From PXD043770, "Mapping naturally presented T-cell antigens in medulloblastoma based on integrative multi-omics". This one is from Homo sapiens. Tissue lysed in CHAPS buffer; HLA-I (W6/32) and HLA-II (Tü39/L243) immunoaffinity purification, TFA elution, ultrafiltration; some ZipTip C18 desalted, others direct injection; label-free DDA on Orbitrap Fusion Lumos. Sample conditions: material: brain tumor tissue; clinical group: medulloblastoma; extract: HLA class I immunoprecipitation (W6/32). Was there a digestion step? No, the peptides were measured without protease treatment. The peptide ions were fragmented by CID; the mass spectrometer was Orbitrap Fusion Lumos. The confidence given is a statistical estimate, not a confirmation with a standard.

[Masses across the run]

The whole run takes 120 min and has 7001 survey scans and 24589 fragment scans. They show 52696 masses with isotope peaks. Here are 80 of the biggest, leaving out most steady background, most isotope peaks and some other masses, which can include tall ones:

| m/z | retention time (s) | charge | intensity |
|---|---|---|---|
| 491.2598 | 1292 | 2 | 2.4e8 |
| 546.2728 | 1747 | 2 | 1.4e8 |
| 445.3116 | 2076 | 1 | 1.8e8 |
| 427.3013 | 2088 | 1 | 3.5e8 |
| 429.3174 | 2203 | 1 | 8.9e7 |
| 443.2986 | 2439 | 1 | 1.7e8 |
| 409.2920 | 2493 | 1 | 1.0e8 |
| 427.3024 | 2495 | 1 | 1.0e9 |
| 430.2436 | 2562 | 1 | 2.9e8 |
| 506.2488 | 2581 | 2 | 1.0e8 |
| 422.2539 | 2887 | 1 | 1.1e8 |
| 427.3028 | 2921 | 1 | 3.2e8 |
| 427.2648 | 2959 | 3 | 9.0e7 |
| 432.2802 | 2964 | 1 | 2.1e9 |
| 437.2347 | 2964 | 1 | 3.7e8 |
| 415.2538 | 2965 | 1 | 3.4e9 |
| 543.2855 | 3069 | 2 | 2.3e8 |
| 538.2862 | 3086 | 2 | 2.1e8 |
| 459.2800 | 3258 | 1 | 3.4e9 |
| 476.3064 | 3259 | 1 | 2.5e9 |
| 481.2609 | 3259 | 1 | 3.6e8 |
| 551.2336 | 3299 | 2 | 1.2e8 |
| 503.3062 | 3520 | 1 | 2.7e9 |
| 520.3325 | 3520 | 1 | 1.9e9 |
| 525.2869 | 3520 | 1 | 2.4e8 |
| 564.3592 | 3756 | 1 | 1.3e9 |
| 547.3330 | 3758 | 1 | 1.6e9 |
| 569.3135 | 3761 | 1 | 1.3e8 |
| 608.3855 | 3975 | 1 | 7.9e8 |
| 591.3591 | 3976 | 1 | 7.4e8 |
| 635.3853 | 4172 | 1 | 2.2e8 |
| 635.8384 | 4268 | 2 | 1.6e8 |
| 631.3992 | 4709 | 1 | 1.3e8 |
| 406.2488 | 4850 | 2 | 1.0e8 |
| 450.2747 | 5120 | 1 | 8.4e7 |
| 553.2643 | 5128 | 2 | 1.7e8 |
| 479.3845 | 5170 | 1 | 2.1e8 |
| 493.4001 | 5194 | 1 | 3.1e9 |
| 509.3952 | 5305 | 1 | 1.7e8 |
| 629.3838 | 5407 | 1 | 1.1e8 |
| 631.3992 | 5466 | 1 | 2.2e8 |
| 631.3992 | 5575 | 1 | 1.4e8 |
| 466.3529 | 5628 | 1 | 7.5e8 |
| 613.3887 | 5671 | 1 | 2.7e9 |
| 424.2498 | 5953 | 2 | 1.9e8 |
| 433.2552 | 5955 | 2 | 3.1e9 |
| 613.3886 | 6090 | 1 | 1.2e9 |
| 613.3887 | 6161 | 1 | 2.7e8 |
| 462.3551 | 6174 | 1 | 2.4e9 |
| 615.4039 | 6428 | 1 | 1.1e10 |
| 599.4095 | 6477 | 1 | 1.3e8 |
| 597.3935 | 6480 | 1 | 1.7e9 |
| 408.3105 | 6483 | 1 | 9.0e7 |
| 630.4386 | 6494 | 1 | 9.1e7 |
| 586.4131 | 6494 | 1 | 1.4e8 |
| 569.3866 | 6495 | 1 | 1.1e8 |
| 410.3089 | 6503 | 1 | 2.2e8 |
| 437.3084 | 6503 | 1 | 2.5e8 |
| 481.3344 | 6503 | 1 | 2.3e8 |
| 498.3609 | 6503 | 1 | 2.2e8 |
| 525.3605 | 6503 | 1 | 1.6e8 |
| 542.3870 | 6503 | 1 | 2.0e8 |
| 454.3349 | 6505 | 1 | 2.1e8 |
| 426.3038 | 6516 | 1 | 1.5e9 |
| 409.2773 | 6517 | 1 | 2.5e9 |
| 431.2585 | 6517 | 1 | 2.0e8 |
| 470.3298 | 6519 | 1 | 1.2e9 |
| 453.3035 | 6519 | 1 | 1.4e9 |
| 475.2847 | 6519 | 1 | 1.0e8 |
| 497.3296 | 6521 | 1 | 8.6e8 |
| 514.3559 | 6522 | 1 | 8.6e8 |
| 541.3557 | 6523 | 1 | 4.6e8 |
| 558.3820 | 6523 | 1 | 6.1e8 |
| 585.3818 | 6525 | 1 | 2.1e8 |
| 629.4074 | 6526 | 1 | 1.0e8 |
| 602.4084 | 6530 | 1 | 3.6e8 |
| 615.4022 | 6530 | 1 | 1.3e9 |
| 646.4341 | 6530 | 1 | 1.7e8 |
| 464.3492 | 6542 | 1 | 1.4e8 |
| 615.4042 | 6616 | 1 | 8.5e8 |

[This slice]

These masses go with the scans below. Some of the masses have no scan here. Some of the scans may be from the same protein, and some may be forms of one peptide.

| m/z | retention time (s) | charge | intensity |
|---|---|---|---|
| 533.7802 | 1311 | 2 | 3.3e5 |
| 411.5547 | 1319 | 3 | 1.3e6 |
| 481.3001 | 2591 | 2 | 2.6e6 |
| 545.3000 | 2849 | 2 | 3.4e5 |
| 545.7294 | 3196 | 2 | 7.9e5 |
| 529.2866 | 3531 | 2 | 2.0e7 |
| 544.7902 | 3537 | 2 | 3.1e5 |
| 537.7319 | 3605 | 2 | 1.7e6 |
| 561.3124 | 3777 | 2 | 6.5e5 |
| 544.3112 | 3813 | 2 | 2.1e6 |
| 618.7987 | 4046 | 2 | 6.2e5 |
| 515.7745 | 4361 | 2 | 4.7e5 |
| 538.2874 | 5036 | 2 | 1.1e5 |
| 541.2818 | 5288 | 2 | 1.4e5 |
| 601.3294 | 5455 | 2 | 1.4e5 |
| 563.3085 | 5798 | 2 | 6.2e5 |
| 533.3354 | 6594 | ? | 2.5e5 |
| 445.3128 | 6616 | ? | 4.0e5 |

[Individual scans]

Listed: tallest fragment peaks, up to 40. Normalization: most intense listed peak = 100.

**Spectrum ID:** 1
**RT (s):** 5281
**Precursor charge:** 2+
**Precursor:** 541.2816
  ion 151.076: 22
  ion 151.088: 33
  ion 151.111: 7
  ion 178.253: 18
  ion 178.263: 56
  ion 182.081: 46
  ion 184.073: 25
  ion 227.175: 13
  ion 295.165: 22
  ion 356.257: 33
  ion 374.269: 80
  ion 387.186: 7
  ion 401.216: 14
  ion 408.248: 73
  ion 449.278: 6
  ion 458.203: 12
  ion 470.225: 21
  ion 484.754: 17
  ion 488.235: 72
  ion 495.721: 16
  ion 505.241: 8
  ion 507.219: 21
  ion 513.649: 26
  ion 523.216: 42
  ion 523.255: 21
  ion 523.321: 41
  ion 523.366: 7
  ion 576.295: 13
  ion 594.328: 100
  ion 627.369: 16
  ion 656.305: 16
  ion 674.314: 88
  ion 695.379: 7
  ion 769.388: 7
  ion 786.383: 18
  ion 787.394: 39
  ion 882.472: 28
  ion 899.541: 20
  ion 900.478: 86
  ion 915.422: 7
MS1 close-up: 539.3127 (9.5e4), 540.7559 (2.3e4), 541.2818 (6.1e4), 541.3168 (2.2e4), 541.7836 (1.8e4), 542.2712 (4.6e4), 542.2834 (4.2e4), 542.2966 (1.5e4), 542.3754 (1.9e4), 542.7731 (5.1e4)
Candidate peptides:
1. GTIDTWLLY (prob. 99%)
From: Glycerol kinase 5 (GK5, Q6ZS86)
Peak identities: 594.328 y4 | 674.314 b6 | 900.478 b8 | 408.248 y3 | 488.235 b5 | 182.081 y1 | 787.394 b7 | 882.472 b8-H2O | 295.165 y2 | 470.225 b5-H2O | 656.305 b6-H2O | 401.216 internal TWL | 227.175 internal LL | 387.186 b4 | 695.379 y5 | 769.388 b7-H2O

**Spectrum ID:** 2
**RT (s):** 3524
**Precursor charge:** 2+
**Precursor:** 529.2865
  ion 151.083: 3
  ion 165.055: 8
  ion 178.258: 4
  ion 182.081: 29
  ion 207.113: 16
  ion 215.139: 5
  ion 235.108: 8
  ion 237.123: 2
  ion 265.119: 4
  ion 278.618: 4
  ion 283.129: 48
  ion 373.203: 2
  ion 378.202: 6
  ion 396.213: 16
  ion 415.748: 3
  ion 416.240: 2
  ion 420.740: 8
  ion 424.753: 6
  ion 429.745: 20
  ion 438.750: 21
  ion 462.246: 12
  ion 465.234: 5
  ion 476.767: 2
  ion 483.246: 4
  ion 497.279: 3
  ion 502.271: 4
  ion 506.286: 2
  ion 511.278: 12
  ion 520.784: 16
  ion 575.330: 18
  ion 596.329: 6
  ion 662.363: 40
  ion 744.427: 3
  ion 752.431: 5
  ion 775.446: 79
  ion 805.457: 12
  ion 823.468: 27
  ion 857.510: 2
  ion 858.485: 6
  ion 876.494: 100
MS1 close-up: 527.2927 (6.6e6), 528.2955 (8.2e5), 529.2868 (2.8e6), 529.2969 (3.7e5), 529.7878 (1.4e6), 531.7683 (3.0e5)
Candidate peptides:
1. SFARLSLTY (prob. 99%)
From: V-type proton ATPase subunit S1 (ATP6AP1, Q15904)
Peak identities: 876.494 b8 | 775.446 b7 | 283.129 y2 | 662.363 b6 | 182.081 y1 | 823.468 y7 | 438.750 b8^2+ | 429.745 b8-H2O^2+ | 575.330 b5 | 207.113 a2 | 396.213 y3 | 805.457 y7-H2O | 462.246 b4 | 235.108 b2 | 858.485 b8-H2O | 596.329 y5 | 378.202 y3-H2O | 215.139 internal LT | 465.234 y4-H2O | 752.431 y6 | 483.246 y4 | 265.119 y2-H2O | 476.767 y8-H2O^2+

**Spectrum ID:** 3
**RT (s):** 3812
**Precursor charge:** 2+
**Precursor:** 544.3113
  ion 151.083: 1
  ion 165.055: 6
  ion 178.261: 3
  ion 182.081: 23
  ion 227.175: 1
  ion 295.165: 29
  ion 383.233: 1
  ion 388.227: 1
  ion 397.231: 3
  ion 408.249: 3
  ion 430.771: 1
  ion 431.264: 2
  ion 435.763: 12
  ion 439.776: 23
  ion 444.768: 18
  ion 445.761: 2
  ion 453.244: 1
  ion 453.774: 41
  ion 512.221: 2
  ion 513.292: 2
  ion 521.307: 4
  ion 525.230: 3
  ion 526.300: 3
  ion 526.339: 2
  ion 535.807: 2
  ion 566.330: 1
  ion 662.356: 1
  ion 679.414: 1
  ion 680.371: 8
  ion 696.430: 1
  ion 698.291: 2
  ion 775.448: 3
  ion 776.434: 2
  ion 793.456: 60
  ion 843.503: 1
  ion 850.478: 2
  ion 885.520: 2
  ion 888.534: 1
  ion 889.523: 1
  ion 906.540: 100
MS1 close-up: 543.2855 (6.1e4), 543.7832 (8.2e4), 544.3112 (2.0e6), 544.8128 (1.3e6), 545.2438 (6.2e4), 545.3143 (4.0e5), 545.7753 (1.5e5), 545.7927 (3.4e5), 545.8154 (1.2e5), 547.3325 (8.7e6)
Candidate peptides:
1. TTLHNLLLY (prob. 98%)
From: Junction plakoglobin (JUP, P14923)
Peak identities: 906.540 b8 | 793.456 b7 | 453.774 b8^2+ | 295.165 y2 | 182.081 y1 | 444.768 b8-H2O^2+ | 680.371 b6 | 408.249 y3 | 397.231 b7^2+ | 775.448 b7-H2O | 776.434 b7-NH3 | 885.520 y7 | 227.175 internal LL | 388.227 b7-H2O^2+ | 453.244 b4 | 662.356 b6-H2O | 888.534 b8-H2O

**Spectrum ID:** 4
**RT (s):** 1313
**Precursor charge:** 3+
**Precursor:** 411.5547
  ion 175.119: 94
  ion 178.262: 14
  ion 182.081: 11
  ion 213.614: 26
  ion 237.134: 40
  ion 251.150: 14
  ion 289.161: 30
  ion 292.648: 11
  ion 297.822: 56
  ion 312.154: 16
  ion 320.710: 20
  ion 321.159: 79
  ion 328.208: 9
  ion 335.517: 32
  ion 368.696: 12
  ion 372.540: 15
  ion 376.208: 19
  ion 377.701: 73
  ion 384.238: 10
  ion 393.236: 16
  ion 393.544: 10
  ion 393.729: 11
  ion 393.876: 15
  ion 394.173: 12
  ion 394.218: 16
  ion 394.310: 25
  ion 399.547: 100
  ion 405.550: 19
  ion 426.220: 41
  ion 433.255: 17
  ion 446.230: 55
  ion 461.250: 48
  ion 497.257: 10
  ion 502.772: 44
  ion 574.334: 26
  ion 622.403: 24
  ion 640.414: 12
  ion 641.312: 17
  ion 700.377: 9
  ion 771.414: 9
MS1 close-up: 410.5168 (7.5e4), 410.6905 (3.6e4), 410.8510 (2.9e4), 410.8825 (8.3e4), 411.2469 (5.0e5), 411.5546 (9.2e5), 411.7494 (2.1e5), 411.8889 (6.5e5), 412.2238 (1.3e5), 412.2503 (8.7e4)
Candidate peptides:
1. EVLHIGSAHNR (prob. 99%)
From: PDZ and LIM domain protein 1 (PDLIM1, O00151)
Peak identities: 175.119 y1 | 321.159 y6^2+ | 377.701 y7^2+ | 297.822 y8^3+ | 446.230 y8^2+ | 461.250 b4-H2O | 502.772 y9^2+ | 426.220 y3 | 335.517 y9^3+ | 289.161 y2 | 574.334 b5-H2O | 213.614 y3^2+ | 405.550 p-H2O^3+ | 641.312 y6 | 312.154 y6-H2O^2+ | 251.150 internal LH | 292.648 y5^2+ | 497.257 y4

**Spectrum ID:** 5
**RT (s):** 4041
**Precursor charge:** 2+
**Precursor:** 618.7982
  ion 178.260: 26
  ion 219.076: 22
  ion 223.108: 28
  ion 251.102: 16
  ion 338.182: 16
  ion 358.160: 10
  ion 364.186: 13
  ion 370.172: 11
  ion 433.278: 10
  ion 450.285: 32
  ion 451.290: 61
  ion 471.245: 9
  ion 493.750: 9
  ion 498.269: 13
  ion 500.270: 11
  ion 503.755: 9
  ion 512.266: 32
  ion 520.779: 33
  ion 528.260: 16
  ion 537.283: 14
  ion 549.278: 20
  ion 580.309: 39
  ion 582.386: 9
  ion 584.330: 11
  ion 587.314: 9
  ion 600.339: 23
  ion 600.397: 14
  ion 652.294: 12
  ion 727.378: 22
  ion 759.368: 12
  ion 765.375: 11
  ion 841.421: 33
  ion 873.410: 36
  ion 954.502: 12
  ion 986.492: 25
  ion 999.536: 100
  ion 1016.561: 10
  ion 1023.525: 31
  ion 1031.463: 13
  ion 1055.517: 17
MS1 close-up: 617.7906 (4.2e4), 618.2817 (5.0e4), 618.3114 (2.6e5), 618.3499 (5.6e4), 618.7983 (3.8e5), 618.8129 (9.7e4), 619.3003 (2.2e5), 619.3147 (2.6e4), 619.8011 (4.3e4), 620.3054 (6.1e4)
Candidate peptides:
1. YSRCFLERY (prob. 35%)
2. YSLYSRERY (prob. 5%)
3. another sequence or form (prob. 60%)
The fragments do not clearly separate these candidates.
From: Early lymphoid activation gene protein (DIAPH2-AS1, Q14236), if the peptide is right
Peak identities (first sequence): 580.309 y4 | 223.108 a2 | 986.492 y7 | 727.378 y5 | 1055.517 b8 | 251.102 b2 | 338.182 y2 | 528.260 b8^2+ | 364.186 y5^2+ | 493.750 y7^2+

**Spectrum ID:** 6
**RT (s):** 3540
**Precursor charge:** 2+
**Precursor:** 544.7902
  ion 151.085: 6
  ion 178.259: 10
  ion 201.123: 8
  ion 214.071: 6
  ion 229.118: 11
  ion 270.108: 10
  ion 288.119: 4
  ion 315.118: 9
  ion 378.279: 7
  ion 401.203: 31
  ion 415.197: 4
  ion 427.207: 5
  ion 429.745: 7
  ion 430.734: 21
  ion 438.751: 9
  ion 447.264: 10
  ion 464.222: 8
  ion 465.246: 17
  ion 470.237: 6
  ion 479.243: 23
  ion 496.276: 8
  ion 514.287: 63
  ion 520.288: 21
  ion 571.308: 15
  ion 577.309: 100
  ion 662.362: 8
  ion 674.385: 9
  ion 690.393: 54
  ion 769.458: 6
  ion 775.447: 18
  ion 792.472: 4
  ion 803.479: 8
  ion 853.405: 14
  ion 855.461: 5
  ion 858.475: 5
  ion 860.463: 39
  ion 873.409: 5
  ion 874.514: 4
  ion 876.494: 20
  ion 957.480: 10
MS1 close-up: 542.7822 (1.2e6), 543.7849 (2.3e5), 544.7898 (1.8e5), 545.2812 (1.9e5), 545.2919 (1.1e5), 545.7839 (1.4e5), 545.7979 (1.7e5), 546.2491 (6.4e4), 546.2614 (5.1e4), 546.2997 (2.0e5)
Candidate peptides:
1. VEWEGRSLL (prob. 90%)
From: Elongator complex protein 5 (ELP5, Q8TE02)
Peak identities: 860.463 y7 | 479.243 b8^2+ | 430.734 y7^2+ | 229.118 b2 | 957.480 b8 | 674.385 y6 | 201.123 a2 | 470.237 b8-H2O^2+ | 415.197 b3

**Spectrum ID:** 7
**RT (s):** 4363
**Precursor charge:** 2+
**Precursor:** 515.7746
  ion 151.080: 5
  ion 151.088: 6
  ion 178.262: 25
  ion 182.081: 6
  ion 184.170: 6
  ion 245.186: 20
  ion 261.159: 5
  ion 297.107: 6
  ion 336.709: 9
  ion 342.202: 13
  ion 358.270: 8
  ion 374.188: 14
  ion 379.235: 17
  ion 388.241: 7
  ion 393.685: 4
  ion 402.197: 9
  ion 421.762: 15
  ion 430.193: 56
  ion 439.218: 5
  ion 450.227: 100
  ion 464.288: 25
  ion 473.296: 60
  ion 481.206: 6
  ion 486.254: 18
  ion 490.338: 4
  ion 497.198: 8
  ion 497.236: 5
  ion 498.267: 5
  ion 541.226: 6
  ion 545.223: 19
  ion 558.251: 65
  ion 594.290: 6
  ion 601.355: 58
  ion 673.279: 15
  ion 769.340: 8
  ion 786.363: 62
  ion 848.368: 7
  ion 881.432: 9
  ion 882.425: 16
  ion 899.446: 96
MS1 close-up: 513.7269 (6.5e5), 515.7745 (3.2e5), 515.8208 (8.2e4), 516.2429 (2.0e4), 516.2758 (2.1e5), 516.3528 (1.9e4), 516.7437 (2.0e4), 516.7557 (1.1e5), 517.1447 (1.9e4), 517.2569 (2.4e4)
Candidate peptides:
1. SENVQDLLL (prob. 99%)
From: Heat shock cognate 71 kDa protein (HSPA8, P11142) (or a close relative)
Peak identities: 899.446 b8 | 558.251 b5 | 786.363 b7 | 473.296 y4 | 601.355 y5 | 430.193 b4 | 245.186 y2 | 882.425 b8-NH3 | 673.279 b6 | 342.202 internal DLL | 402.197 a4 | 881.432 b8-H2O | 769.340 b7-NH3 | 358.270 y3 | 541.226 b5-NH3

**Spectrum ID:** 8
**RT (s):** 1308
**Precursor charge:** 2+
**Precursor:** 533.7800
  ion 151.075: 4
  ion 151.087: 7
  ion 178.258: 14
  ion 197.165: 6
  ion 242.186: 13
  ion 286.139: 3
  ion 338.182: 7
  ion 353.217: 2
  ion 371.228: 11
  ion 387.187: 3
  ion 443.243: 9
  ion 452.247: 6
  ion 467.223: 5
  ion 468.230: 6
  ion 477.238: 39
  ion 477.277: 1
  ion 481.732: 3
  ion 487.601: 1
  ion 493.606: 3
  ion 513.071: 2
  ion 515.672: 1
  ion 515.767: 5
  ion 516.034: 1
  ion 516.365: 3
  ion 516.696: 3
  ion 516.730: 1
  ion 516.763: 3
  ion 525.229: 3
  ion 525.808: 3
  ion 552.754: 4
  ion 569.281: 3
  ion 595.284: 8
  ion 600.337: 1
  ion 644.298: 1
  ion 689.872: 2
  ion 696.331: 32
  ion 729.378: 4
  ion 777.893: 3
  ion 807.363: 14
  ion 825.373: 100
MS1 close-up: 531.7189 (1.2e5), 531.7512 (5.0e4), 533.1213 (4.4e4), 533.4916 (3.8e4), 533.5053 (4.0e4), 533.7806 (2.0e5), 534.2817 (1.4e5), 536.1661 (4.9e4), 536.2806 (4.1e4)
Candidate peptides:
1. IKETQERY (prob. 99%)
From: Bromodomain-containing protein 8 (BRD8, Q9H0E9)
Peak identities: 825.373 y6 | 477.238 y7^2+ | 696.331 y5 | 807.363 y6-H2O | 242.186 b2 | 371.228 b3 | 443.243 b7^2+ | 595.284 y4 | 338.182 y2 | 468.230 y7-H2O^2+ | 467.223 y3 | 729.378 b6 | 353.217 b3-H2O | 600.337 b5

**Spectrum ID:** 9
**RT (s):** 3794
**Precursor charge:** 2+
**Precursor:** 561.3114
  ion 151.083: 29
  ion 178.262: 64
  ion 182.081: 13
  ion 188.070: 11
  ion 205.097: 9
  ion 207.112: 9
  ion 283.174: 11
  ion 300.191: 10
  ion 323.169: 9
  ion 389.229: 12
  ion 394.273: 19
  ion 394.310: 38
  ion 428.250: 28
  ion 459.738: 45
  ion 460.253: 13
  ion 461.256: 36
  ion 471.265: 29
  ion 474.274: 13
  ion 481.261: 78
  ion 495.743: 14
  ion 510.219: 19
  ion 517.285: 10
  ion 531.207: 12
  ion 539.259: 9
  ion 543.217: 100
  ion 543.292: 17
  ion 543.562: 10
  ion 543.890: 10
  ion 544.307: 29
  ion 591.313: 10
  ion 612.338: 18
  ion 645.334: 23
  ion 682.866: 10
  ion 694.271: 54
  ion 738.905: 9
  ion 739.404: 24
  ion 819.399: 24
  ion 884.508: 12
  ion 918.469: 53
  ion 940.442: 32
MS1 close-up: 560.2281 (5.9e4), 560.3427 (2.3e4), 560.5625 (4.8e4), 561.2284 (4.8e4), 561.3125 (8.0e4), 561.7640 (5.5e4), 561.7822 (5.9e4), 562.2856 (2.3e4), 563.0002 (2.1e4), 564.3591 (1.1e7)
Candidate peptides: unidentified
Several fragments fit a peptide of similar m/z: SVLQYGYEY, charge 2, m/z 561.26; its peaks: 182.081 y1 | 300.191 b3 | 428.250 b4 | 531.207 y4 | 591.313 b5 | 694.271 y5 | 940.442 b8

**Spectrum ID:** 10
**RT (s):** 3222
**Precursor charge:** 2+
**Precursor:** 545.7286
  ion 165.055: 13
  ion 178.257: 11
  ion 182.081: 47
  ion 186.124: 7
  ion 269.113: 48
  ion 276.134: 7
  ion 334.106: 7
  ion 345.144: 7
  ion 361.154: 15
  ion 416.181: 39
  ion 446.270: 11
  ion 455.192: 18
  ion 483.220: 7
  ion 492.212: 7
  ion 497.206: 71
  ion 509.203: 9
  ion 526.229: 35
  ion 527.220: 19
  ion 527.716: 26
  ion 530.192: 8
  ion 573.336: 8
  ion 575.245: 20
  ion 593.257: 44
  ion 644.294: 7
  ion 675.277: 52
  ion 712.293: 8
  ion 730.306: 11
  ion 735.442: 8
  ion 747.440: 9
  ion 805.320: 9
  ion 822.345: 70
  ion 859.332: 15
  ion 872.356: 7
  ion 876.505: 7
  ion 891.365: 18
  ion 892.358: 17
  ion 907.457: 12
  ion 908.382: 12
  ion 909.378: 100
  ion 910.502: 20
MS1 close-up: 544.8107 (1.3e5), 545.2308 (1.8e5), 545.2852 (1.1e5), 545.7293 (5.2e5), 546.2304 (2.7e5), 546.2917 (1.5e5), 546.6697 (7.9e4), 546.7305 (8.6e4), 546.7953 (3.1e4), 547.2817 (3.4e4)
Candidate peptides:
1. NVM(+15.99)GEQFSY (prob. 99%)
From: V-type proton ATPase subunit S1 (ATP6AP1, Q15904)
Peak identities: 909.378 b8 | 822.345 b7 | 675.277 b6 | 269.113 y2 | 182.081 y1 | 416.181 y3 | 526.229 y4-H2O | 891.365 b8-H2O | 892.358 b8-NH3 | 361.154 b3 | 859.332 y7-H2O | 730.306 y6 | 805.320 b7-NH3 | 530.192 b5-NH3 | 712.293 y6-H2O | 276.134 internal QF | 334.106 internal M(+15.99)GE | 492.212 internal EQFS | 186.124 a2 | 483.220 b5-CH4SO

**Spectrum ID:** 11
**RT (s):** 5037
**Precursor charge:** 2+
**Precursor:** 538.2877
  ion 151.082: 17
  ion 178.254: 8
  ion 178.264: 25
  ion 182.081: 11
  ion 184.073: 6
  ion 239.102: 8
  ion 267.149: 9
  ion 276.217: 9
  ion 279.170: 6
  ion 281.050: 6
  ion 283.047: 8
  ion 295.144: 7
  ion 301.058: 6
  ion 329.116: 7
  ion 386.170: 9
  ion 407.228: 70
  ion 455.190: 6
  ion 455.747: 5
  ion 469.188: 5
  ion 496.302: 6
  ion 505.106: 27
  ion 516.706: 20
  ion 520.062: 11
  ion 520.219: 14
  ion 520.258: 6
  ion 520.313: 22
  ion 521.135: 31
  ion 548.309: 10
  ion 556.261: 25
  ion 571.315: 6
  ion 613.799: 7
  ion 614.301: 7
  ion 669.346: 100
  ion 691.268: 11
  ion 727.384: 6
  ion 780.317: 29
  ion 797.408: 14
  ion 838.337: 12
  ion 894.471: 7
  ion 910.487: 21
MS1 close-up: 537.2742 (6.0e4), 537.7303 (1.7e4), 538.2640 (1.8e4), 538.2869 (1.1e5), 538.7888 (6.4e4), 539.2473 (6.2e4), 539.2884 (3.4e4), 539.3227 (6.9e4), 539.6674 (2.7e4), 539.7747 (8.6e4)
Candidate peptides:
1. TEPEVLQIF (prob. 99%)
From: BMP-2-inducible protein kinase (BMP2K, Q9NSY1)
Peak identities: 669.346 b6 | 407.228 y3 | 556.261 b5 | 520.313 y4 | 910.487 b8 | 797.408 b7 | 279.170 y2

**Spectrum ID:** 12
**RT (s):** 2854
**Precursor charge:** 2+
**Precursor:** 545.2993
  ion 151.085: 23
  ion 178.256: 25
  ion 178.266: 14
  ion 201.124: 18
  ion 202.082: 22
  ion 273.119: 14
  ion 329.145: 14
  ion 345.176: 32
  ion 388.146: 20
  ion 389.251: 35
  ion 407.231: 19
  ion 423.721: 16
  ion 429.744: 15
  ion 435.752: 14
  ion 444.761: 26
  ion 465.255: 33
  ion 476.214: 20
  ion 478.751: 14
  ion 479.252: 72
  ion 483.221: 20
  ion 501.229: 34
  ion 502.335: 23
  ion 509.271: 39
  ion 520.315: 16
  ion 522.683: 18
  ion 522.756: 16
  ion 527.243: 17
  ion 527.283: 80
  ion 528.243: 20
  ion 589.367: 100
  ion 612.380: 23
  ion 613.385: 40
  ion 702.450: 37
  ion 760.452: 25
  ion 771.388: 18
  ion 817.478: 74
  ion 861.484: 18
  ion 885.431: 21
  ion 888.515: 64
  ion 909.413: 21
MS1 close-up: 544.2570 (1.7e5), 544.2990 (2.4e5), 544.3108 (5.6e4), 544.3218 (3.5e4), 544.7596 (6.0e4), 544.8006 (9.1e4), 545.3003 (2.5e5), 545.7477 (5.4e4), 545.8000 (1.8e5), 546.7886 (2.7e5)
Candidate peptides:
1. NSADISITLR (prob. 99%)
From: Structural maintenance of chromosomes protein 6 (SMC6, Q96SB8)
Peak identities: 589.367 y5 | 817.478 y7 | 888.515 y8 | 702.450 y6 | 389.251 y3 | 501.229 b5 | 444.761 y8^2+ | 502.335 y4 | 202.082 b2 | 483.221 b5-H2O | 388.146 b4 | 201.124 internal IS | 435.752 y8-H2O^2+ | 273.119 b3

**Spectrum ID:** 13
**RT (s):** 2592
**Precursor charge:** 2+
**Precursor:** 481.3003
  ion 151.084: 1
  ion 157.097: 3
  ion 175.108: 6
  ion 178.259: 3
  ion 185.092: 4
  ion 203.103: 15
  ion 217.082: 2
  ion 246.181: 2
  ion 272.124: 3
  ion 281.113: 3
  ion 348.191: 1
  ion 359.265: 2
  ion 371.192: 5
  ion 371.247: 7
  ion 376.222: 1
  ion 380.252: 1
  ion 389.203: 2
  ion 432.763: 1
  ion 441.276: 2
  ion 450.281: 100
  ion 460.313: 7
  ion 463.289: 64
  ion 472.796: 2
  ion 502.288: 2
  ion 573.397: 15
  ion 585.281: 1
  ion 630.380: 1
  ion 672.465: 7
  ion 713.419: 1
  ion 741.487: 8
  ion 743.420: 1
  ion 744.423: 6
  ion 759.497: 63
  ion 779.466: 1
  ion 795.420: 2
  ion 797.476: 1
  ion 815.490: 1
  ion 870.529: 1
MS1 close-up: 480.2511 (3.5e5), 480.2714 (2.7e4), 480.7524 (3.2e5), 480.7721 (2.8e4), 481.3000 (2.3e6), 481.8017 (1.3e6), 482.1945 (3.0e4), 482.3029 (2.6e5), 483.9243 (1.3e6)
Candidate peptides:
1. TTSVITIVK (prob. 99%)
From: Transcription factor MafK (MAFK, O60675)
Peak identities: 759.497 y7 | 203.103 b2 | 573.397 y5 | 741.487 y7-H2O | 371.247 y7-H2O^2+ | 460.313 y4 | 672.465 y6 | 175.108 a2 | 371.192 b4-H2O | 185.092 b2-H2O | 272.124 b3-H2O | 389.203 b4 | 502.288 b5 | 359.265 y3 | 246.181 y2 | 797.476 b8-H2O | 380.252 y7^2+ | 815.490 b8

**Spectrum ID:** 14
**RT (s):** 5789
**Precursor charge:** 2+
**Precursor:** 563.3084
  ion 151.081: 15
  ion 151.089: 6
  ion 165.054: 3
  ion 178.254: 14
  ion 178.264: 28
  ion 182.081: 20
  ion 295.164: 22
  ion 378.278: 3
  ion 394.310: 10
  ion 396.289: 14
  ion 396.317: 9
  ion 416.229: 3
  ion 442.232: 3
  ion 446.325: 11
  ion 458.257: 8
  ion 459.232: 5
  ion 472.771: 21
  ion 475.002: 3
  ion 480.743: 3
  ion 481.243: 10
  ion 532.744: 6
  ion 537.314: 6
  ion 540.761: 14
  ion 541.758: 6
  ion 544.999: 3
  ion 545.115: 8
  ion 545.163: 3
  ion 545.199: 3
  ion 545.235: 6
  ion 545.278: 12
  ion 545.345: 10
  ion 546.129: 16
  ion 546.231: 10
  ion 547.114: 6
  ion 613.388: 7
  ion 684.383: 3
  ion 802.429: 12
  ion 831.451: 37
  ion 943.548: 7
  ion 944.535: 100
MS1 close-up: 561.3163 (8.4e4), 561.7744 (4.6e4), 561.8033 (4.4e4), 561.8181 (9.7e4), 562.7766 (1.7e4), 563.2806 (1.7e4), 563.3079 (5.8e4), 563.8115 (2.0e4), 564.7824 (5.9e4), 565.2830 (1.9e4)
Candidate peptides:
1. (-17.03)-QVLGRFFLY (prob. 99%)
From: Phosphatidylinositol N-acetylglucosaminyltransferase subunit Q (PIGQ, Q9BRB3)
Peak identities: 944.535 b8 | 831.451 b7 | 295.164 y2 | 472.771 b8^2+ | 182.081 y1 | 802.429 y6 | 458.257 y7^2+ | 537.314 b5 | 684.383 b6 | 416.229 b7^2+ | 442.232 y3

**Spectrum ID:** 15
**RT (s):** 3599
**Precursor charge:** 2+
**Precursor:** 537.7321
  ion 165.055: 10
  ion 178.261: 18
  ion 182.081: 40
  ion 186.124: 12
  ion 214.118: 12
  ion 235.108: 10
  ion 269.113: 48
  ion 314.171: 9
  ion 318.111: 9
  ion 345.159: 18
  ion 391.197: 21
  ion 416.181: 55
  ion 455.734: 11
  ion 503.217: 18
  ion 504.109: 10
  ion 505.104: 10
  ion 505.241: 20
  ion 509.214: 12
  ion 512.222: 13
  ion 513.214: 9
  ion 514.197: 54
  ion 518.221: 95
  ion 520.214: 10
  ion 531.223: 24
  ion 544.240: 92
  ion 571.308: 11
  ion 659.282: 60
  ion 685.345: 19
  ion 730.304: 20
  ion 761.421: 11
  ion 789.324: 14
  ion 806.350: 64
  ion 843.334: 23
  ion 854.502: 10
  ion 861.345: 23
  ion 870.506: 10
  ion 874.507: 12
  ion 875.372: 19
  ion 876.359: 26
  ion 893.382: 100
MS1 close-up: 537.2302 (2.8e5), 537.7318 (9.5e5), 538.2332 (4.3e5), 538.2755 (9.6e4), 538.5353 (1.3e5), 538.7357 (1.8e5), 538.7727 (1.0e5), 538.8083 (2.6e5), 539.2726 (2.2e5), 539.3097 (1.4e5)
Compared with scan 10, the neutral mass is about 15.99 Da lighter. Shared peaks include scan 10's y1, y2, y3 and y6. Shifted by that mass: scan 10's b3 to 345.159, b6 to 659.282, b7 to 806.350, b8 to 893.382.
Candidate peptides:
1. NVMGEQFSY (prob. 99%)
From: V-type proton ATPase subunit S1 (ATP6AP1, Q15904)
Peak identities: 893.382 b8 | 544.240 y4 | 806.350 b7 | 659.282 b6 | 416.181 y3 | 514.197 b5-NH3 | 269.113 y2 | 182.081 y1 | 876.359 b8-NH3 | 531.223 b5 | 861.345 y7 | 843.334 y7-H2O | 730.304 y6 | 875.372 b8-H2O | 345.159 b3 | 789.324 b7-NH3 | 214.118 b2 | 186.124 a2 | 235.108 internal FS | 513.214 b5-H2O | 318.111 internal MGE

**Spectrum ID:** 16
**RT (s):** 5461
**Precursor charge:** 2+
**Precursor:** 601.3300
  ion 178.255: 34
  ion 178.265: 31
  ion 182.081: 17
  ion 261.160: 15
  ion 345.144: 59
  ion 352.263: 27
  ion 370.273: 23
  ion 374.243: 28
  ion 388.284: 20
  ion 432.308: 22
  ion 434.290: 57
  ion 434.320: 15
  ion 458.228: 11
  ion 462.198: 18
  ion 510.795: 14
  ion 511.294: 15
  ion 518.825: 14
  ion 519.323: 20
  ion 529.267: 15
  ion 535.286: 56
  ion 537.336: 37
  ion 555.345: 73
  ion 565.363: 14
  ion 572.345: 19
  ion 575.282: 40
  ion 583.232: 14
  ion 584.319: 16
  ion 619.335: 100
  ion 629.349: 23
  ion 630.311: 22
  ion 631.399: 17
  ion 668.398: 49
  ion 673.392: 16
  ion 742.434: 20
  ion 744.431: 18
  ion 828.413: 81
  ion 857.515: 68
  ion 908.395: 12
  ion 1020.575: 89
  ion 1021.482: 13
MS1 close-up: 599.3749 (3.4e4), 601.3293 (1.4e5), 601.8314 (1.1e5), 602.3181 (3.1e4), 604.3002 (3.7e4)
Candidate peptides:
1. FLLPTTALYY (prob. 99%)
From: Phosphatidylinositol N-acetylglucosaminyltransferase subunit Q (PIGQ, Q9BRB3)
Peak identities: 1020.575 b9 | 828.413 y7 | 857.515 b8 | 345.144 y2 | 374.243 b3 | 630.311 y5 | 572.345 b5 | 744.431 b7 | 182.081 y1 | 673.392 b6 | 261.160 b2 | 529.267 y4 | 458.228 y3

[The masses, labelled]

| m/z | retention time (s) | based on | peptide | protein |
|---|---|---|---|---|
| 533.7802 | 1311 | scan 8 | IKETQERY | BRD8 |
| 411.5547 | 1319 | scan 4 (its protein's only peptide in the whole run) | EVLHIGSAHNR | PDLIM1 (rests on one peptide) |
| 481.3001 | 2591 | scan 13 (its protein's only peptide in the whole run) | TTSVITIVK | MAFK (rests on one peptide) |
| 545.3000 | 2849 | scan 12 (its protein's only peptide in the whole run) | NSADISITLR | SMC6 (rests on one peptide) |
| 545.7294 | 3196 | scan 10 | NVM(+15.99)GEQFSY | ATP6AP1 |
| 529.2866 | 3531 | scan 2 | SFARLSLTY | ATP6AP1 |
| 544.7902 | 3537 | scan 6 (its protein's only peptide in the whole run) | VEWEGRSLL | ELP5 (rests on one peptide) |
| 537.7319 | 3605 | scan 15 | NVMGEQFSY | ATP6AP1 |
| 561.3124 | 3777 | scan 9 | unlabelled | - |
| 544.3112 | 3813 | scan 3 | TTLHNLLLY | JUP |
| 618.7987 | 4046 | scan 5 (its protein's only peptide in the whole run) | YSRCFLERY (only a guess) | DIAPH2-AS1, if the peptide is right (rests on one peptide) |
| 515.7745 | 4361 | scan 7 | SENVQDLLL | HSPA8 (or a close relative) |
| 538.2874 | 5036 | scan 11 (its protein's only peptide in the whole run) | TEPEVLQIF | BMP2K (rests on one peptide) |
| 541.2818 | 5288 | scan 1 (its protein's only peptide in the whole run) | GTIDTWLLY | GK5 (rests on one peptide) |
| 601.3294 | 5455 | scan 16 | FLLPTTALYY | PIGQ |
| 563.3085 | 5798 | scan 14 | (-17.03)-QVLGRFFLY | PIGQ |
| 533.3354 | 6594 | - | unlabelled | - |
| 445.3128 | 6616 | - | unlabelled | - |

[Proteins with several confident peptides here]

- Scans 2, 10 and 15: 2 peptides of V-type proton ATPase subunit S1 (ATP6AP1, Q15904). These scans cover residues 305-313 and 406-414 of its 470 residues.
- Scans 14 and 16: 2 peptides of Phosphatidylinositol N-acetylglucosaminyltransferase subunit Q (PIGQ, Q9BRB3). These scans cover residues 342-350 and 458-467 of its 760 residues.